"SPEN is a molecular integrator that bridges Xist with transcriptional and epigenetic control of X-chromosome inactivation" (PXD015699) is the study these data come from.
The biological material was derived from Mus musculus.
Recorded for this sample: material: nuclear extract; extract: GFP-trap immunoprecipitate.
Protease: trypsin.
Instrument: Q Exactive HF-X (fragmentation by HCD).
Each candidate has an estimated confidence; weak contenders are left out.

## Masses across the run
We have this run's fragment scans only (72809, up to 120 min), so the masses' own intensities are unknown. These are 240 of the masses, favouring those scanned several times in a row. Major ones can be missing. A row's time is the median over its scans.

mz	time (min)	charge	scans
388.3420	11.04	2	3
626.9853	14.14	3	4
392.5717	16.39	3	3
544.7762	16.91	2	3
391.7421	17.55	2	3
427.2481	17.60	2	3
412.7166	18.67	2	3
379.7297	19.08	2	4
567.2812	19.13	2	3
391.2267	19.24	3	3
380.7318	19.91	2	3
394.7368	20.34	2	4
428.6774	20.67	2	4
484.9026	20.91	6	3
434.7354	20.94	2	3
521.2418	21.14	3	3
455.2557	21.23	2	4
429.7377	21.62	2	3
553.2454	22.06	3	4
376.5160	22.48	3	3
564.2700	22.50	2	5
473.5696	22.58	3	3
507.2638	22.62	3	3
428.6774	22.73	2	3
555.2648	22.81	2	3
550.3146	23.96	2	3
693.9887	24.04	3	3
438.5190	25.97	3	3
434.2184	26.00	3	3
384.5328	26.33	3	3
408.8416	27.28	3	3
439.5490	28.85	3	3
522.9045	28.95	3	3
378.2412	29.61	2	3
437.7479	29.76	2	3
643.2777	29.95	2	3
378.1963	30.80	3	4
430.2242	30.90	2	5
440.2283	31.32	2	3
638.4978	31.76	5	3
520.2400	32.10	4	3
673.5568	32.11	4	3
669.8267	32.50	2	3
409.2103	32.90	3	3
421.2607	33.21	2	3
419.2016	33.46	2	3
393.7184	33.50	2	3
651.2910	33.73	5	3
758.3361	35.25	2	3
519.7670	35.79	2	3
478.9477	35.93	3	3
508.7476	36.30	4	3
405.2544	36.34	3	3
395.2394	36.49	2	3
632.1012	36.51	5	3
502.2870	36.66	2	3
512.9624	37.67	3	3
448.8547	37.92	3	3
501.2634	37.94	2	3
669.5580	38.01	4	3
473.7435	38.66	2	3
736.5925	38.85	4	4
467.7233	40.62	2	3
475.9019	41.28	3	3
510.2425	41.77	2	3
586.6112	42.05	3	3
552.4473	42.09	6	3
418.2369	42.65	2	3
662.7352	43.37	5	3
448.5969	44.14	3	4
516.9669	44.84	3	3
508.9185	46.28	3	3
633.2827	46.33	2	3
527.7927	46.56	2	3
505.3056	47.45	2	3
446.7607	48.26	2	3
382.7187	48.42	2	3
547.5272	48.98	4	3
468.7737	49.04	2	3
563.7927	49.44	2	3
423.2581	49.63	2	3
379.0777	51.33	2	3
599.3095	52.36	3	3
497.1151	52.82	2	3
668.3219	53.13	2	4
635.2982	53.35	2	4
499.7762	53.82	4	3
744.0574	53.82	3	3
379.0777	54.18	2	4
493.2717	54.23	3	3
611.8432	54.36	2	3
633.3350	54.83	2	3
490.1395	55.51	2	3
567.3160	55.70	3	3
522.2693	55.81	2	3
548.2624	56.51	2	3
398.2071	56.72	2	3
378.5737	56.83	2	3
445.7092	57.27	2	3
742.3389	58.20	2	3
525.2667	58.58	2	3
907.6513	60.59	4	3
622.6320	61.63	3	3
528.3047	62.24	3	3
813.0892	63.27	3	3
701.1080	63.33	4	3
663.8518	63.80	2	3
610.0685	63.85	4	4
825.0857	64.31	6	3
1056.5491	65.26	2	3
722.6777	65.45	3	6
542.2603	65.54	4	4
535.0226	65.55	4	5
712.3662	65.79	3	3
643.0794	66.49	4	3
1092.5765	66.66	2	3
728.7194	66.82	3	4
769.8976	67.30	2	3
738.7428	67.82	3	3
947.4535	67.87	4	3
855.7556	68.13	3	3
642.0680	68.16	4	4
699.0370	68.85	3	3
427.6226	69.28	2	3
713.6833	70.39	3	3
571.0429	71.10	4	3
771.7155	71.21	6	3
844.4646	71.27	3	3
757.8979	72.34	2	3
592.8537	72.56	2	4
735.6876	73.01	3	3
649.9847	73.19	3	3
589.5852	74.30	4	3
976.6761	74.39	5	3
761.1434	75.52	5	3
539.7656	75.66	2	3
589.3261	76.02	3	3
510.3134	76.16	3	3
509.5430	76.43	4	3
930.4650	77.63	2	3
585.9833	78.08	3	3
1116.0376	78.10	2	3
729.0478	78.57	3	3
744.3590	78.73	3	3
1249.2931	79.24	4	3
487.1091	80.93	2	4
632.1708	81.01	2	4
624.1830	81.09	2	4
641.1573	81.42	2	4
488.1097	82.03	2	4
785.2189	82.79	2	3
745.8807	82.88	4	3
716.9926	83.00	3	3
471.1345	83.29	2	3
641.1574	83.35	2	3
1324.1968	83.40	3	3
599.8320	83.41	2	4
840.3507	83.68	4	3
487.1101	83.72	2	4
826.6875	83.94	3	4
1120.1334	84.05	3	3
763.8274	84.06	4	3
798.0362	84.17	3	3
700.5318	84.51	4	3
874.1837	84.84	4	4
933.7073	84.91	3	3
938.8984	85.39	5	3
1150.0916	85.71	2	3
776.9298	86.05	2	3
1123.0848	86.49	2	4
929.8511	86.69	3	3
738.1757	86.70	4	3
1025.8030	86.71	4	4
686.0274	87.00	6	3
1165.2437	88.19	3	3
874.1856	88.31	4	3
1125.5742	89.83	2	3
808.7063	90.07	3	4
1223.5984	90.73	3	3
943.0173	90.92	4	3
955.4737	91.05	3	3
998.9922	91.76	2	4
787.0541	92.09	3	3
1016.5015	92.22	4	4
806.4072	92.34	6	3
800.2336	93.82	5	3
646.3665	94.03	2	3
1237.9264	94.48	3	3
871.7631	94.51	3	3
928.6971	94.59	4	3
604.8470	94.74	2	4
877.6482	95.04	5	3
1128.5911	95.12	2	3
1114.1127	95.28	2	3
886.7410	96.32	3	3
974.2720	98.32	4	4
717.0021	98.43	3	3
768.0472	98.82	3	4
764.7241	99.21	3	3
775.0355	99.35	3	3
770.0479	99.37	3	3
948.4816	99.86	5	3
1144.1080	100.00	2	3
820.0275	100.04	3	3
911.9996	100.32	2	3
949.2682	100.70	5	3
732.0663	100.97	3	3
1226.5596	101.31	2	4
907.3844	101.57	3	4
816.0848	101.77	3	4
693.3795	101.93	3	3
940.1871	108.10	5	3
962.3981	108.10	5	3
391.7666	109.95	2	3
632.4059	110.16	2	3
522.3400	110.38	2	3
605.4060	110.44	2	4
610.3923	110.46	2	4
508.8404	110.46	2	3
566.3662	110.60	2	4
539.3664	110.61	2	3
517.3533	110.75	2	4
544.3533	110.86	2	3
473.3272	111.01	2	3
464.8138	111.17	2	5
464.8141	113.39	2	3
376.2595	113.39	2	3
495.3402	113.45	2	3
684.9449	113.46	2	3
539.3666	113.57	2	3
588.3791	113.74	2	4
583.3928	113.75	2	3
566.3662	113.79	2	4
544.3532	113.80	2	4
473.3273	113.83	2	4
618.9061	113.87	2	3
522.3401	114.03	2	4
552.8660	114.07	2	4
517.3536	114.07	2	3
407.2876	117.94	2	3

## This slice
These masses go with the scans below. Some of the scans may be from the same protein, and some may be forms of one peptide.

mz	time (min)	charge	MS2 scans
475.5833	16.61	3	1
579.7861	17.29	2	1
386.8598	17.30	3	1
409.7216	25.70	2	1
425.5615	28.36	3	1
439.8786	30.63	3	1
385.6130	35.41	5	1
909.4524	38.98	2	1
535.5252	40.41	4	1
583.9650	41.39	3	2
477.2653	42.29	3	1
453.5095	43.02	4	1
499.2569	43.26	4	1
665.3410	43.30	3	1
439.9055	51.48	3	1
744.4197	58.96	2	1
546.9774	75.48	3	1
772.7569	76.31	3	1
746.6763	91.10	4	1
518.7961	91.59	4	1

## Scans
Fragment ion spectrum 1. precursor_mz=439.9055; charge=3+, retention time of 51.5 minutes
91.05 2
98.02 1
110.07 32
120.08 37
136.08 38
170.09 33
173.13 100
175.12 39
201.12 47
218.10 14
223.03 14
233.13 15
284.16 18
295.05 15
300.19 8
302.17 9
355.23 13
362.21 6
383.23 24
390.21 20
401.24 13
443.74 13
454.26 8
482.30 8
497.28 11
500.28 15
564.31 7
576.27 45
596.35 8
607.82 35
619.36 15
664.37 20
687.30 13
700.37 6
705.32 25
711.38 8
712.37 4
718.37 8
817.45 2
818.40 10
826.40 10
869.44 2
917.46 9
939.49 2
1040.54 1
Best hit: SITVVLEGENTR
Estimated probability: 99%
Not ruled out: -
Protein: DNA replication licensing factor MCM7 (Mcm7, Q61881)
Assignments: 175.12: y1; 390.21: y3; 576.27: y5; 705.32: y6; 818.40: y7; 917.46: y8; 201.12: b2; 302.17: b3; 401.24: b4; 687.30: y6-H2O; 284.16: b3-H2O; 383.23: b4-H2O; 482.30: b5-H2O; 173.13: a2; 300.19: TVV internal

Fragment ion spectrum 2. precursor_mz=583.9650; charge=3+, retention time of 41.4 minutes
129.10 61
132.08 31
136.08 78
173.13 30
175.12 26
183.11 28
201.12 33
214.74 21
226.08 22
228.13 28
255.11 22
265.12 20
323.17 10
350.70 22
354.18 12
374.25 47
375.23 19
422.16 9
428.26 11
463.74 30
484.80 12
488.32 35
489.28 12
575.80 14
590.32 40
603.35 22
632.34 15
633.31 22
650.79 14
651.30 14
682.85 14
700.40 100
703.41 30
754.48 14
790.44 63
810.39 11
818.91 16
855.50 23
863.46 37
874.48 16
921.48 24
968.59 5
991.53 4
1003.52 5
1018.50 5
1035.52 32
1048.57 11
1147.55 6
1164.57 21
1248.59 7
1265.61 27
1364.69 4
Best hit: INGTVTENMSLTDARK
Estimated probability: 99%
Not ruled out: -
Protein: Tight junction protein 2 (Tjp2, Q9Z0U1)
Assignments: 374.25: y3; 489.28: y4; 590.32: y5; 703.41: y6; 790.44: y7; 921.48: y8; 1035.52: y9; 1164.57: y10; 1265.61: y11; 633.31: y11(2+); 1364.69: y12; 682.85: y12(2+); 818.91: y15(2+); 228.13: b2; 129.10: y1-H2O; 1018.50: y9-NH3; 1147.55: y10-NH3; 1248.59: y11-NH3; 810.39: y15-NH3(2+)

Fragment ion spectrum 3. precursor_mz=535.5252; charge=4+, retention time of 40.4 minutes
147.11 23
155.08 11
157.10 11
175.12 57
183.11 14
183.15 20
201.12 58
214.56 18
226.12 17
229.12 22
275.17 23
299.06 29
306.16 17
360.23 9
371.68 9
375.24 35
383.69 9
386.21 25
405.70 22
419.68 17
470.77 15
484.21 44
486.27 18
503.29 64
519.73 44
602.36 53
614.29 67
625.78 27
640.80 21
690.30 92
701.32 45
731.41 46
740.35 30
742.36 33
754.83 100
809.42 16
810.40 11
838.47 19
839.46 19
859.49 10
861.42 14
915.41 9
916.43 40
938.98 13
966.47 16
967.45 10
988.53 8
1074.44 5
Best hit: RGPTSDSHEALEKEVQSLR
Estimated probability: 99%
Not ruled out: -
Protein: TRIO and F-actin-binding protein (Triobp, Q99KW3)
Assignments: 175.12: y1; 375.24: y3; 503.29: y4; 602.36: y5; 731.41: y6; 859.49: y7; 614.29: b6; 701.32: b7; 484.21: b9(2+); 519.73: b10(2+); 640.80: b12(2+); 486.27: y4-NH3

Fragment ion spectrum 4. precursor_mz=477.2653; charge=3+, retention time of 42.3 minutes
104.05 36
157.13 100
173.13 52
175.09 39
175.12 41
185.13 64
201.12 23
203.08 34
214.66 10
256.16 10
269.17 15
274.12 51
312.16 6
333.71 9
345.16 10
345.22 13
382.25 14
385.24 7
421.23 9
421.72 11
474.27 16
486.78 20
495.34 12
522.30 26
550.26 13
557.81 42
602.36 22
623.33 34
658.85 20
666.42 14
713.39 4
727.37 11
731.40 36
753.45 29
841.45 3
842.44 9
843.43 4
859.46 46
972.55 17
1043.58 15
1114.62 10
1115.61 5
Best hit: LAMAALQEKEAVR
Estimated probability: 99%
Not ruled out: -
Protein: TRIO and F-actin-binding protein (Triobp, Q99KW3)
Assignments: 175.12: y1; 345.22: y3; 474.27: y4; 602.36: y5; 731.40: y6; 859.46: y7; 972.55: y8; 486.78: y8(2+); 1043.58: y9; 522.30: y9(2+); 1114.62: y10; 557.81: y10(2+); 623.33: y11(2+); 658.85: y12(2+); 185.13: b2; 713.39: y6-H2O; 841.45: y7-H2O; 842.44: y7-NH3; 421.23: y7-H2O(2+); 421.72: y7-NH3(2+); 157.13: a2; 175.09: AM-CO internal; 203.08: AM internal; 256.16: AAL internal; 274.12: AMA internal; 345.16: AMAA internal; 104.05: imm M

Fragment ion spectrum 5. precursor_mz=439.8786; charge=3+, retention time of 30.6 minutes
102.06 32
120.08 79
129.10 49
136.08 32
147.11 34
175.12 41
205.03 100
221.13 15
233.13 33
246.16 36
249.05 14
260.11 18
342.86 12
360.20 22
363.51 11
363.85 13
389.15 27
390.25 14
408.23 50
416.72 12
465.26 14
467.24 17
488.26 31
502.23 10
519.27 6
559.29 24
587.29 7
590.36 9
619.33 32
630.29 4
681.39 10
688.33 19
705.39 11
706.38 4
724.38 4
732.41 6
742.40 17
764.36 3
Best hit: MQELQEAQNAR
Estimated probability: 99%
Not ruled out: -
Protein: Tight junction protein 2 (Tjp2, Q9Z0U1)
Assignments: 175.12: y1; 246.16: y2; 360.20: y3; 488.26: y4; 559.29: y5; 688.33: y6; 260.11: b2; 389.15: b3; 630.29: b5; 102.06: imm E

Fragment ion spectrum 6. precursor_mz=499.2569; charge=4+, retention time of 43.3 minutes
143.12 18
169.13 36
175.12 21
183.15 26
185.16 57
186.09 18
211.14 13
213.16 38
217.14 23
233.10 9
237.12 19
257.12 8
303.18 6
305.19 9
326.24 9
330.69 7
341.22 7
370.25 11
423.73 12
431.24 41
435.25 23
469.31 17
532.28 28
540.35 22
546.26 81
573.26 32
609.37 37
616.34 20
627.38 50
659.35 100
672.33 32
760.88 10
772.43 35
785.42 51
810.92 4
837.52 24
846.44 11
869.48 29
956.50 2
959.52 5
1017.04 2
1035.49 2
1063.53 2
Best hit: LMEMSKDSLLGEKGQTAR
Estimated probability: 90%
Not ruled out: -
Protein: DNA replication licensing factor MCM7 (Mcm7, Q61881)
Assignments: 175.12: y1; 532.28: y5; 330.69: y6(2+); 846.44: y8; 423.73: y8(2+); 959.52: y9; 810.92: y15(2+); 1035.49: b9; 217.14: a2
Probable second peptide in the scan: KAAVVASPLLDQQR (3+, m/z 499.29): 303.18: y2; 370.25: b4; 431.24: y3; 469.31: b5; 540.35: b6; 546.26: y4; 627.38: b7; 659.35: y5; 772.43: y6; 837.52: b9; 869.48: y7

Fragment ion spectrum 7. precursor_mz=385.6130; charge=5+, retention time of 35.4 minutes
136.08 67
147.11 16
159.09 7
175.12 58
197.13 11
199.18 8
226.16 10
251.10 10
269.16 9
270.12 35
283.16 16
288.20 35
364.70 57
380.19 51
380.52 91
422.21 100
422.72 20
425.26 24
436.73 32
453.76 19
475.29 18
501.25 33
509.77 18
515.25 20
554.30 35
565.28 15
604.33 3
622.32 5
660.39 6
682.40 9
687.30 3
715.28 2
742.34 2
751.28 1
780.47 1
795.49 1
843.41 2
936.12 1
Best hit: TRSEREIEQLKEHLR
Estimated probability: 99%
Not ruled out: -
Protein: TRIO and F-actin-binding protein (Triobp, Q99KW3)
Assignments: 175.12: y1; 288.20: y2; 425.26: y3; 554.30: y4; 682.40: y5; 795.49: y6; 380.19: b6(2+); 436.73: b7(2+); 501.25: b8(2+); 565.28: b9(2+); 453.76: y7-NH3(2+); 742.34: b6-NH3

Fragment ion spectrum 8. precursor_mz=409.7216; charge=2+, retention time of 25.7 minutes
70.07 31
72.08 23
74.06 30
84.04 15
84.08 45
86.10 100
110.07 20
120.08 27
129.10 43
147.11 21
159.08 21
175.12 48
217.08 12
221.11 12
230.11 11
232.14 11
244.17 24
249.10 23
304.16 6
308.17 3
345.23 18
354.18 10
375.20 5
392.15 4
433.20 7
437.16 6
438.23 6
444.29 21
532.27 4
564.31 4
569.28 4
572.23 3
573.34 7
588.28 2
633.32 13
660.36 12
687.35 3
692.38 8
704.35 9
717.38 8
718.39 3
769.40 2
Best hit: TGSEVIGR
Estimated probability: 99%
Not ruled out: -
Protein: TRIO and F-actin-binding protein (Triobp, Q99KW3)
Assignments: 175.12: y1; 232.14: y2; 345.23: y3; 444.29: y4; 573.34: y5; 660.36: y6; 159.08: b2; 74.06: a1; 217.08: SE internal; 72.08: imm V; 84.04: imm E-H2O; 86.10: imm L/I

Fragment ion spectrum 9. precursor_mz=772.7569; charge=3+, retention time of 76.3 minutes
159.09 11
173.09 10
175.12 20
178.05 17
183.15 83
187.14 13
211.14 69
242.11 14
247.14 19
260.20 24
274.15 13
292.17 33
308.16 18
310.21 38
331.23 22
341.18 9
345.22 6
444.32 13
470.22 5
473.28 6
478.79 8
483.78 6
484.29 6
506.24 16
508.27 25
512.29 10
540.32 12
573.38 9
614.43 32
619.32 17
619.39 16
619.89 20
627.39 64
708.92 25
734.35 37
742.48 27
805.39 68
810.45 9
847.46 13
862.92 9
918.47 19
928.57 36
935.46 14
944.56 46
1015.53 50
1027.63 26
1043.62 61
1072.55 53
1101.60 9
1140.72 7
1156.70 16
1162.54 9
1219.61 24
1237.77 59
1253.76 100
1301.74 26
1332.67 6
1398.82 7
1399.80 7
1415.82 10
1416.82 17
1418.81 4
Best hit: EAGFKRPVVLFGPIADIAMER
Estimated probability: 99%
Not ruled out: -
Protein: Tight junction protein 2 (Tjp2, Q9Z0U1)
Assignments: 175.12: y1; 506.24: y4; 619.32: y5; 734.35: y6; 805.39: y7; 918.47: y8; 1015.53: y9; 508.27: y9(2+); 1072.55: y10; 1219.61: y11; 1332.67: y12; 1301.74: b12; 483.78: b9-H2O(2+); 540.32: b10-H2O(2+); 173.09: a2; 484.29: b9-H2O(2+) 13C

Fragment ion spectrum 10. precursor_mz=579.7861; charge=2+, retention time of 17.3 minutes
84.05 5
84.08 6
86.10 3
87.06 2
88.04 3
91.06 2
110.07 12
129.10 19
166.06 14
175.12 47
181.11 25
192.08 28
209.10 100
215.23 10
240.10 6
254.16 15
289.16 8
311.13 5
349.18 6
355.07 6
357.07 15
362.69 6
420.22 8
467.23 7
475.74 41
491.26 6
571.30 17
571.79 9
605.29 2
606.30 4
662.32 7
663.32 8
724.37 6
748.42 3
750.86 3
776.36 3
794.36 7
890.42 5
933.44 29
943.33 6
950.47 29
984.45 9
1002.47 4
Best hit: AHPETRYER
Estimated probability: 90%
Not ruled out: -
Protein: Tight junction protein 2 (Tjp2, Q9Z0U1)
Assignments: 175.12: y1; 467.23: y3; 724.37: y5; 362.69: y5(2+); 950.47: y7; 475.74: y7(2+); 209.10: b2; 984.45: b8; 606.30: y4-NH3; 933.44: y7-NH3; 181.11: a2; 776.36: PETRYE internal; 84.05: imm E-H2O; 110.07: imm H

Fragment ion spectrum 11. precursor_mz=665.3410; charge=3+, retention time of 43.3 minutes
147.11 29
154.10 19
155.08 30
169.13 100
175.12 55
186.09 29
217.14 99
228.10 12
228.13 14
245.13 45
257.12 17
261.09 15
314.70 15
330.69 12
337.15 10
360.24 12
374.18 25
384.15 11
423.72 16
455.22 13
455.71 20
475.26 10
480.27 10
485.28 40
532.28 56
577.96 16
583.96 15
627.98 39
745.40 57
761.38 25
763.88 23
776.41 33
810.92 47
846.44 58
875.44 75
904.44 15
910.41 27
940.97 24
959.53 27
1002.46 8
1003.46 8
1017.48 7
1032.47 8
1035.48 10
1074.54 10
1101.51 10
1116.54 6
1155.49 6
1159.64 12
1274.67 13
Same neutral mass as scan 6, in a different charge state and at about the same time. Shared peaks include scan 6's b9, y1, y5, y6(2+), y8, y8(2+), y9 and y15(2+).
Best hit: LMEMSKDSLLGEKGQTAR
Estimated probability: 99%
Not ruled out: -
Protein: DNA replication licensing factor MCM7 (Mcm7, Q61881)
Assignments: 175.12: y1; 475.26: y4; 532.28: y5; 330.69: y6(2+); 846.44: y8; 423.72: y8(2+); 959.53: y9; 480.27: y9(2+); 1159.64: y11; 1274.67: y12; 745.40: y14(2+); 810.92: y15(2+); 875.44: y16(2+); 583.96: y16(3+); 940.97: y17(2+); 245.13: b2; 374.18: b3; 1035.48: b9; 1017.48: b9-H2O; 217.14: a2; 186.09: GQ internal; 261.09: ME internal

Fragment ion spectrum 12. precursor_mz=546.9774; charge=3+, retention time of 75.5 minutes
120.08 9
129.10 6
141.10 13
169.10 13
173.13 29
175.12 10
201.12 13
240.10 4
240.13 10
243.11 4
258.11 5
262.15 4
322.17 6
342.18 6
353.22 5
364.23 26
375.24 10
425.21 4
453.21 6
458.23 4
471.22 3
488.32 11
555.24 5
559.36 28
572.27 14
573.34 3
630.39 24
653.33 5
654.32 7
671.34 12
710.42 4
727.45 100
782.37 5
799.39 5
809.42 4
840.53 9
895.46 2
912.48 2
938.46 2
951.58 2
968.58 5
Best hit: SLEQNVQLPAALLSR
Estimated probability: 99%
Not ruled out: -
Protein: DNA replication licensing factor MCM7 (Mcm7, Q61881)
Assignments: 175.12: y1; 262.15: y2; 375.24: y3; 488.32: y4; 559.36: y5; 630.39: y6; 727.45: y7; 364.23: y7(2+); 840.53: y8; 968.58: y9; 201.12: b2; 458.23: b4; 572.27: b5; 671.34: b6; 799.39: b7; 912.48: b8; 710.42: y7-NH3; 555.24: b5-NH3; 653.33: b6-H2O; 654.32: b6-NH3; 782.37: b7-NH3; 895.46: b8-NH3; 173.13: a2; 141.10: PA-CO internal; 169.10: PA internal; 240.10: EQ-H2O internal; 240.13: PAA internal; 243.11: QN internal; 258.11: EQ internal; 342.18: QNV internal; 353.22: LPAA internal; 471.22: EQNV internal

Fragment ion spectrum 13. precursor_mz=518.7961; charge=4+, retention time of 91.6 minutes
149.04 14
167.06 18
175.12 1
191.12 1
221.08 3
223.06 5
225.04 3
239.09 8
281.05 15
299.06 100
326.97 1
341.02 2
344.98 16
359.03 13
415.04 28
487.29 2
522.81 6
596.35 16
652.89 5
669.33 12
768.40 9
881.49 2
Best hit: TQRPADVIFATIRELVSR
Estimated probability: 90%
Not ruled out: -
Protein: DNA replication licensing factor MCM7 (Mcm7, Q61881)
Assignments: 175.12: y1; 487.29: y8(2+); 522.81: y9(2+); 596.35: y10(2+); 652.89: y11(2+); 669.33: b6; 768.40: b7; 881.49: b8

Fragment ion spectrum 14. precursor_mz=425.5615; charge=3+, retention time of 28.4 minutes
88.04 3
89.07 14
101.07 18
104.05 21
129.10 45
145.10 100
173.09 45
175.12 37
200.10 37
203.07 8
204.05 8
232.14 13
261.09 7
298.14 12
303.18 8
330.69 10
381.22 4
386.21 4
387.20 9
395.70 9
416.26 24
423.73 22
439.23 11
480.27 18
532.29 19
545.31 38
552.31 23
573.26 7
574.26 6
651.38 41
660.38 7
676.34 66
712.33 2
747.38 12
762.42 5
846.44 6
Relative to scan 6, the neutral mass is about 719.34 Da lighter. Recurring here: that scan's y1, y5, y6(2+), y8 and y8(2+).
Best hit: DSLLGEKGQTAR
Estimated probability: 99%
Not ruled out: -
Protein: DNA replication licensing factor MCM7 (Mcm7, Q61881)
Assignments: 175.12: y1; 532.29: y5; 660.38: y6; 330.69: y6(2+); 846.44: y8; 423.73: y8(2+); 480.27: y9(2+); 203.07: b2; 386.21: y7-H2O(2+); 298.14: b3-H2O; 88.04: a1; 101.07: imm Q
Probable second peptide in the scan: TAMELQR (2+, m/z 424.72): 173.09: b2; 303.18: y2; 416.26: y3; 545.31: y4; 676.34: y5; 747.38: y6

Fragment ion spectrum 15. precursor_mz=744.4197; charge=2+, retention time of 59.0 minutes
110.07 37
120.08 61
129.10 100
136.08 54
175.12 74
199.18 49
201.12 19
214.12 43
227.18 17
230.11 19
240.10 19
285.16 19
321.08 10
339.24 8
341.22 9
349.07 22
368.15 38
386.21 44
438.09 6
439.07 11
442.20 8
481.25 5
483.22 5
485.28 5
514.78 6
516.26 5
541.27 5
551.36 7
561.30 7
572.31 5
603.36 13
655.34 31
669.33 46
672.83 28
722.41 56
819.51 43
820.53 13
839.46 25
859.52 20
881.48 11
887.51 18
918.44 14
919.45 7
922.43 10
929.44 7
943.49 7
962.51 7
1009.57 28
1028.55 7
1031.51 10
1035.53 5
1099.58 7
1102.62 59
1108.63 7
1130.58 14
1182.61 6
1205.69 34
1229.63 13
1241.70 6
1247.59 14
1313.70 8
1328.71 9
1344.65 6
Relative to scan 13, the neutral mass is about 584.33 Da lighter. The peaks in common include that scan's b6, b8 and y1.
Best hit: TQRPADVIFATIR
Estimated probability: 99%
Not ruled out: -
Protein: DNA replication licensing factor MCM7 (Mcm7, Q61881)
Assignments: 175.12: y1; 819.51: y7; 1102.62: y10; 230.11: b2; 386.21: b3; 669.33: b6; 881.48: b8; 1028.55: b9; 514.78: b9(2+); 1099.58: b10; 1313.70: b12; 1241.70: y11-NH3; 1182.61: b11-H2O; 120.08: imm F
Probable second peptide in the scan: SRLFVGNLPPDITEEEMRK (3+, m/z 744.39): 603.36: b5; 887.51: b8; 922.43: y7; 1247.59: y10; 1344.65: y11

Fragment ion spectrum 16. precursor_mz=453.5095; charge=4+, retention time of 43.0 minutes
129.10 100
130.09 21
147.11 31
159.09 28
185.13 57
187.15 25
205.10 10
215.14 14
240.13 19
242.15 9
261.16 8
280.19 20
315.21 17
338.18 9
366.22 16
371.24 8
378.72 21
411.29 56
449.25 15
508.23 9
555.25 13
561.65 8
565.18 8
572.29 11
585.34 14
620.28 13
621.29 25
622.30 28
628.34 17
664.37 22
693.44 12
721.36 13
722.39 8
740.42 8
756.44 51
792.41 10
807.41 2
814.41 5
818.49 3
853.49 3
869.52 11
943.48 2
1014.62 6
Best hit: KWQELEKLPLRENK
Estimated probability: 99%
Not ruled out: -
Protein: TRIO and F-actin-binding protein (Triobp, Q99KW3)
Assignments: 147.11: y1; 261.16: y2; 756.44: y6; 378.72: y6(2+); 869.52: y7; 561.65: y13(3+); 572.29: b4; 814.41: b6; 129.10: y1-H2O; 130.09: y1-NH3; 740.42: y12-NH3(2+); 555.25: b4-NH3; 449.25: p-NH3(4+); 159.09: imm W

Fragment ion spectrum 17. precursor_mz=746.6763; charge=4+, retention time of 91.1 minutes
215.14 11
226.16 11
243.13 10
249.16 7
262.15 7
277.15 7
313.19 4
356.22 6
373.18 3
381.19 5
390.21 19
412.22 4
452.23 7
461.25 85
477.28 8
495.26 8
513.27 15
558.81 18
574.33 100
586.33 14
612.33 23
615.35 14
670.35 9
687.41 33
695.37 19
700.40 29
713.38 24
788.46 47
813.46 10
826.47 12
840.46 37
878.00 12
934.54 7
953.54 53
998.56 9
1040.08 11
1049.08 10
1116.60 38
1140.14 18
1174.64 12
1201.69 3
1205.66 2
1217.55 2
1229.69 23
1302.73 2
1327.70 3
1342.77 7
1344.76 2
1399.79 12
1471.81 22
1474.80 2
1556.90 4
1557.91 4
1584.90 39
Best hit: GLVREDAVLYLLEIPKGETVTILAQSR
Estimated probability: 99%
Not ruled out: -
Protein: Tight junction protein 2 (Tjp2, Q9Z0U1)
Assignments: 262.15: y2; 390.21: y3; 461.25: y4; 574.33: y5; 687.41: y6; 788.46: y7; 1174.64: y11; 1302.73: y12; 1399.79: y13; 700.40: y13(2+); 878.00: y16(2+); 934.54: y17(2+); 670.35: b6; 840.46: b8; 953.54: b9; 477.28: b9(2+); 1116.60: b10; 558.81: b10(2+); 1229.69: b11; 615.35: b11(2+); 1342.77: b12; 1471.81: b13; 1584.90: b14; 998.56: b18(2+); 1049.08: b19(2+); 373.18: y3-NH3; 412.22: b8-NH3(2+); 1040.08: b19-H2O(2+); 1140.14: b21-H2O(2+); 1201.69: a11; 1556.90: a14; 215.14: TI internal; 226.16: PK internal; 243.13: LE internal; 249.16: LY-CO internal; 277.15: LY internal; 313.19: LAQ internal; 356.22: LLE internal; 513.27: PKGET internal; 612.33: PKGETV internal; 1557.91: a14 13C

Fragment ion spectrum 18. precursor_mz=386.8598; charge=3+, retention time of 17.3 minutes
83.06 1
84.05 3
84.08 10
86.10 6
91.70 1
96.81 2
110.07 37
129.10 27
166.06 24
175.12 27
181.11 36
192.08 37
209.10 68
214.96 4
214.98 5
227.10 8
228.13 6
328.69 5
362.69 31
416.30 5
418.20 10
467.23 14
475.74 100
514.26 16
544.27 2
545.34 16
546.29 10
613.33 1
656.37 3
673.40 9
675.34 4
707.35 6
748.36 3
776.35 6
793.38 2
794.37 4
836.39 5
Same neutral mass as scan 10, in a different charge state and at about the same time. The peaks in common include that scan's b2, y1, y3, y5(2+) and y7(2+).
Best hit: AHPETRYER
Estimated probability: 99%
Not ruled out: -
Protein: Tight junction protein 2 (Tjp2, Q9Z0U1)
Assignments: 175.12: y1; 467.23: y3; 362.69: y5(2+); 475.74: y7(2+); 544.27: y8(2+); 209.10: b2; 707.35: y5-NH3; 836.39: y6-NH3; 418.20: y6-H2O(2+); 181.11: a2; 227.10: PE internal; 84.05: imm E-H2O; 110.07: imm H

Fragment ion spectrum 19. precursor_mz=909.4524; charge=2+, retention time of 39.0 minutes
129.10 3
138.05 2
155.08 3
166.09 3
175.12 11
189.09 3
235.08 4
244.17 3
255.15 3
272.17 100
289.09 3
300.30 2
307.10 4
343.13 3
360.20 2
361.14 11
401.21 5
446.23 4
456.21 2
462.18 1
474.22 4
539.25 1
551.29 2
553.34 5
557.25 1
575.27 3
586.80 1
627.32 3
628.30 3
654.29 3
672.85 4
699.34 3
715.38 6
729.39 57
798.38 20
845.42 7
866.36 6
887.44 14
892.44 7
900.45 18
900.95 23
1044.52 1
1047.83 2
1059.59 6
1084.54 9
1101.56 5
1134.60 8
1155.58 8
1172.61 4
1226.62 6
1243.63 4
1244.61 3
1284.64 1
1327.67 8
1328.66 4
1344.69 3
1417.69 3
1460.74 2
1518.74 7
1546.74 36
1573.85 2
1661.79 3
Best hit: STGDITAAGVTEASREPR
Estimated probability: 99%
Not ruled out: -
Protein: Tight junction protein 2 (Tjp2, Q9Z0U1)
Assignments: 175.12: y1; 272.17: y2; 401.21: y3; 715.38: y6; 1101.56: y10; 551.29: y10(2+); 1172.61: y11; 586.80: y11(2+); 1243.63: y12; 1344.69: y13; 672.85: y13(2+); 729.39: y14(2+); 189.09: b2; 361.14: b4; 474.22: b5; 575.27: b6; 1417.69: b15; 1546.74: b16; 255.15: y2-NH3; 627.32: y5-NH3; 1084.54: y10-NH3; 1155.58: y11-NH3; 1226.62: y12-NH3; 1327.67: y13-NH3; 343.13: b4-H2O; 456.21: b5-H2O; 557.25: b6-H2O; 628.30: b7-H2O; 699.34: b8-H2O; 446.23: a5; 1518.74: a16; 900.45: p-H2O(2+); 900.95: p-NH3(2+)

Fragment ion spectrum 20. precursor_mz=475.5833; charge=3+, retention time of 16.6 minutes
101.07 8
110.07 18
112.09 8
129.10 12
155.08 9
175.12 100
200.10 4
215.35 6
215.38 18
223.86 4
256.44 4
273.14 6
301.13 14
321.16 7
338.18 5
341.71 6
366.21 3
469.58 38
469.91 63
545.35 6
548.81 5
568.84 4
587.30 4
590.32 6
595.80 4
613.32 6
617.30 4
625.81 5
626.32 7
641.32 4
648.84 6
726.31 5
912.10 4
Best hit: QAEEREHTLRR
Estimated probability: 99%
Not ruled out: -
Protein: TRIO and F-actin-binding protein (Triobp, Q99KW3)
Assignments: 175.12: y1; 545.35: y4; 341.71: y5(2+); 548.81: y8(2+); 366.21: y8(3+); 613.32: y9(2+); 648.84: y10(2+); 200.10: b2; 625.81: b10(2+); 726.31: b6-NH3; 617.30: b10-NH3(2+); 101.07: a1; 469.58: p-H2O(3+); 469.91: p-NH3(3+); 110.07: imm H; 112.09: imm R-NH3; 626.32: b10(2+) 13C

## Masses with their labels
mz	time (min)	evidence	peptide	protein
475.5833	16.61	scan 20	QAEEREHTLRR	Triobp
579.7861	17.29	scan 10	AHPETRYER	Tjp2
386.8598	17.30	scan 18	AHPETRYER	Tjp2
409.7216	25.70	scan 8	TGSEVIGR	Triobp
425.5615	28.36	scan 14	DSLLGEKGQTAR	Mcm7
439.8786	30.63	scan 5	MQELQEAQNAR	Tjp2
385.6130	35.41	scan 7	TRSEREIEQLKEHLR	Triobp
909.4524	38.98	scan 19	STGDITAAGVTEASREPR	Tjp2
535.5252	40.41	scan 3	RGPTSDSHEALEKEVQSLR	Triobp
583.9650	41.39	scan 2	INGTVTENMSLTDARK	Tjp2
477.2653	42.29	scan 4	LAMAALQEKEAVR	Triobp
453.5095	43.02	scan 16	KWQELEKLPLRENK	Triobp
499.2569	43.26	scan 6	LMEMSKDSLLGEKGQTAR	Mcm7
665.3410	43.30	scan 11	LMEMSKDSLLGEKGQTAR	Mcm7
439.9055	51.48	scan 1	SITVVLEGENTR	Mcm7
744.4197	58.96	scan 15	TQRPADVIFATIR	Mcm7
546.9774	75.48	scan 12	SLEQNVQLPAALLSR	Mcm7
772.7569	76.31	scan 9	EAGFKRPVVLFGPIADIAMER	Tjp2
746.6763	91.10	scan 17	GLVREDAVLYLLEIPKGETVTILAQSR	Tjp2
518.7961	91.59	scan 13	TQRPADVIFATIRELVSR	Mcm7

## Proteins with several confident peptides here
- Scans 1, 6, 11, 12, 13, 14 and 15: 6 peptides of DNA replication licensing factor MCM7 (Mcm7, Q61881). These scans cover residues 252-263, 500-514 and 636-671 of its 719 residues.
- Scans 2, 5, 9, 10, 17, 18 and 19: 6 peptides of Tight junction protein 2 (Tjp2, Q9Z0U1). These scans cover residues 246-254, 333-348, 441-458, 545-571, 708-728 and 1074-1084 of its 1167 residues.
- Scans 3, 4, 7, 8, 16 and 20: 6 peptides of TRIO and F-actin-binding protein (Triobp, Q99KW3). These scans cover residues 1572-1579, 1679-1692, 1708-1726, 1872-1882 and 1982-2009 of its 2014 residues.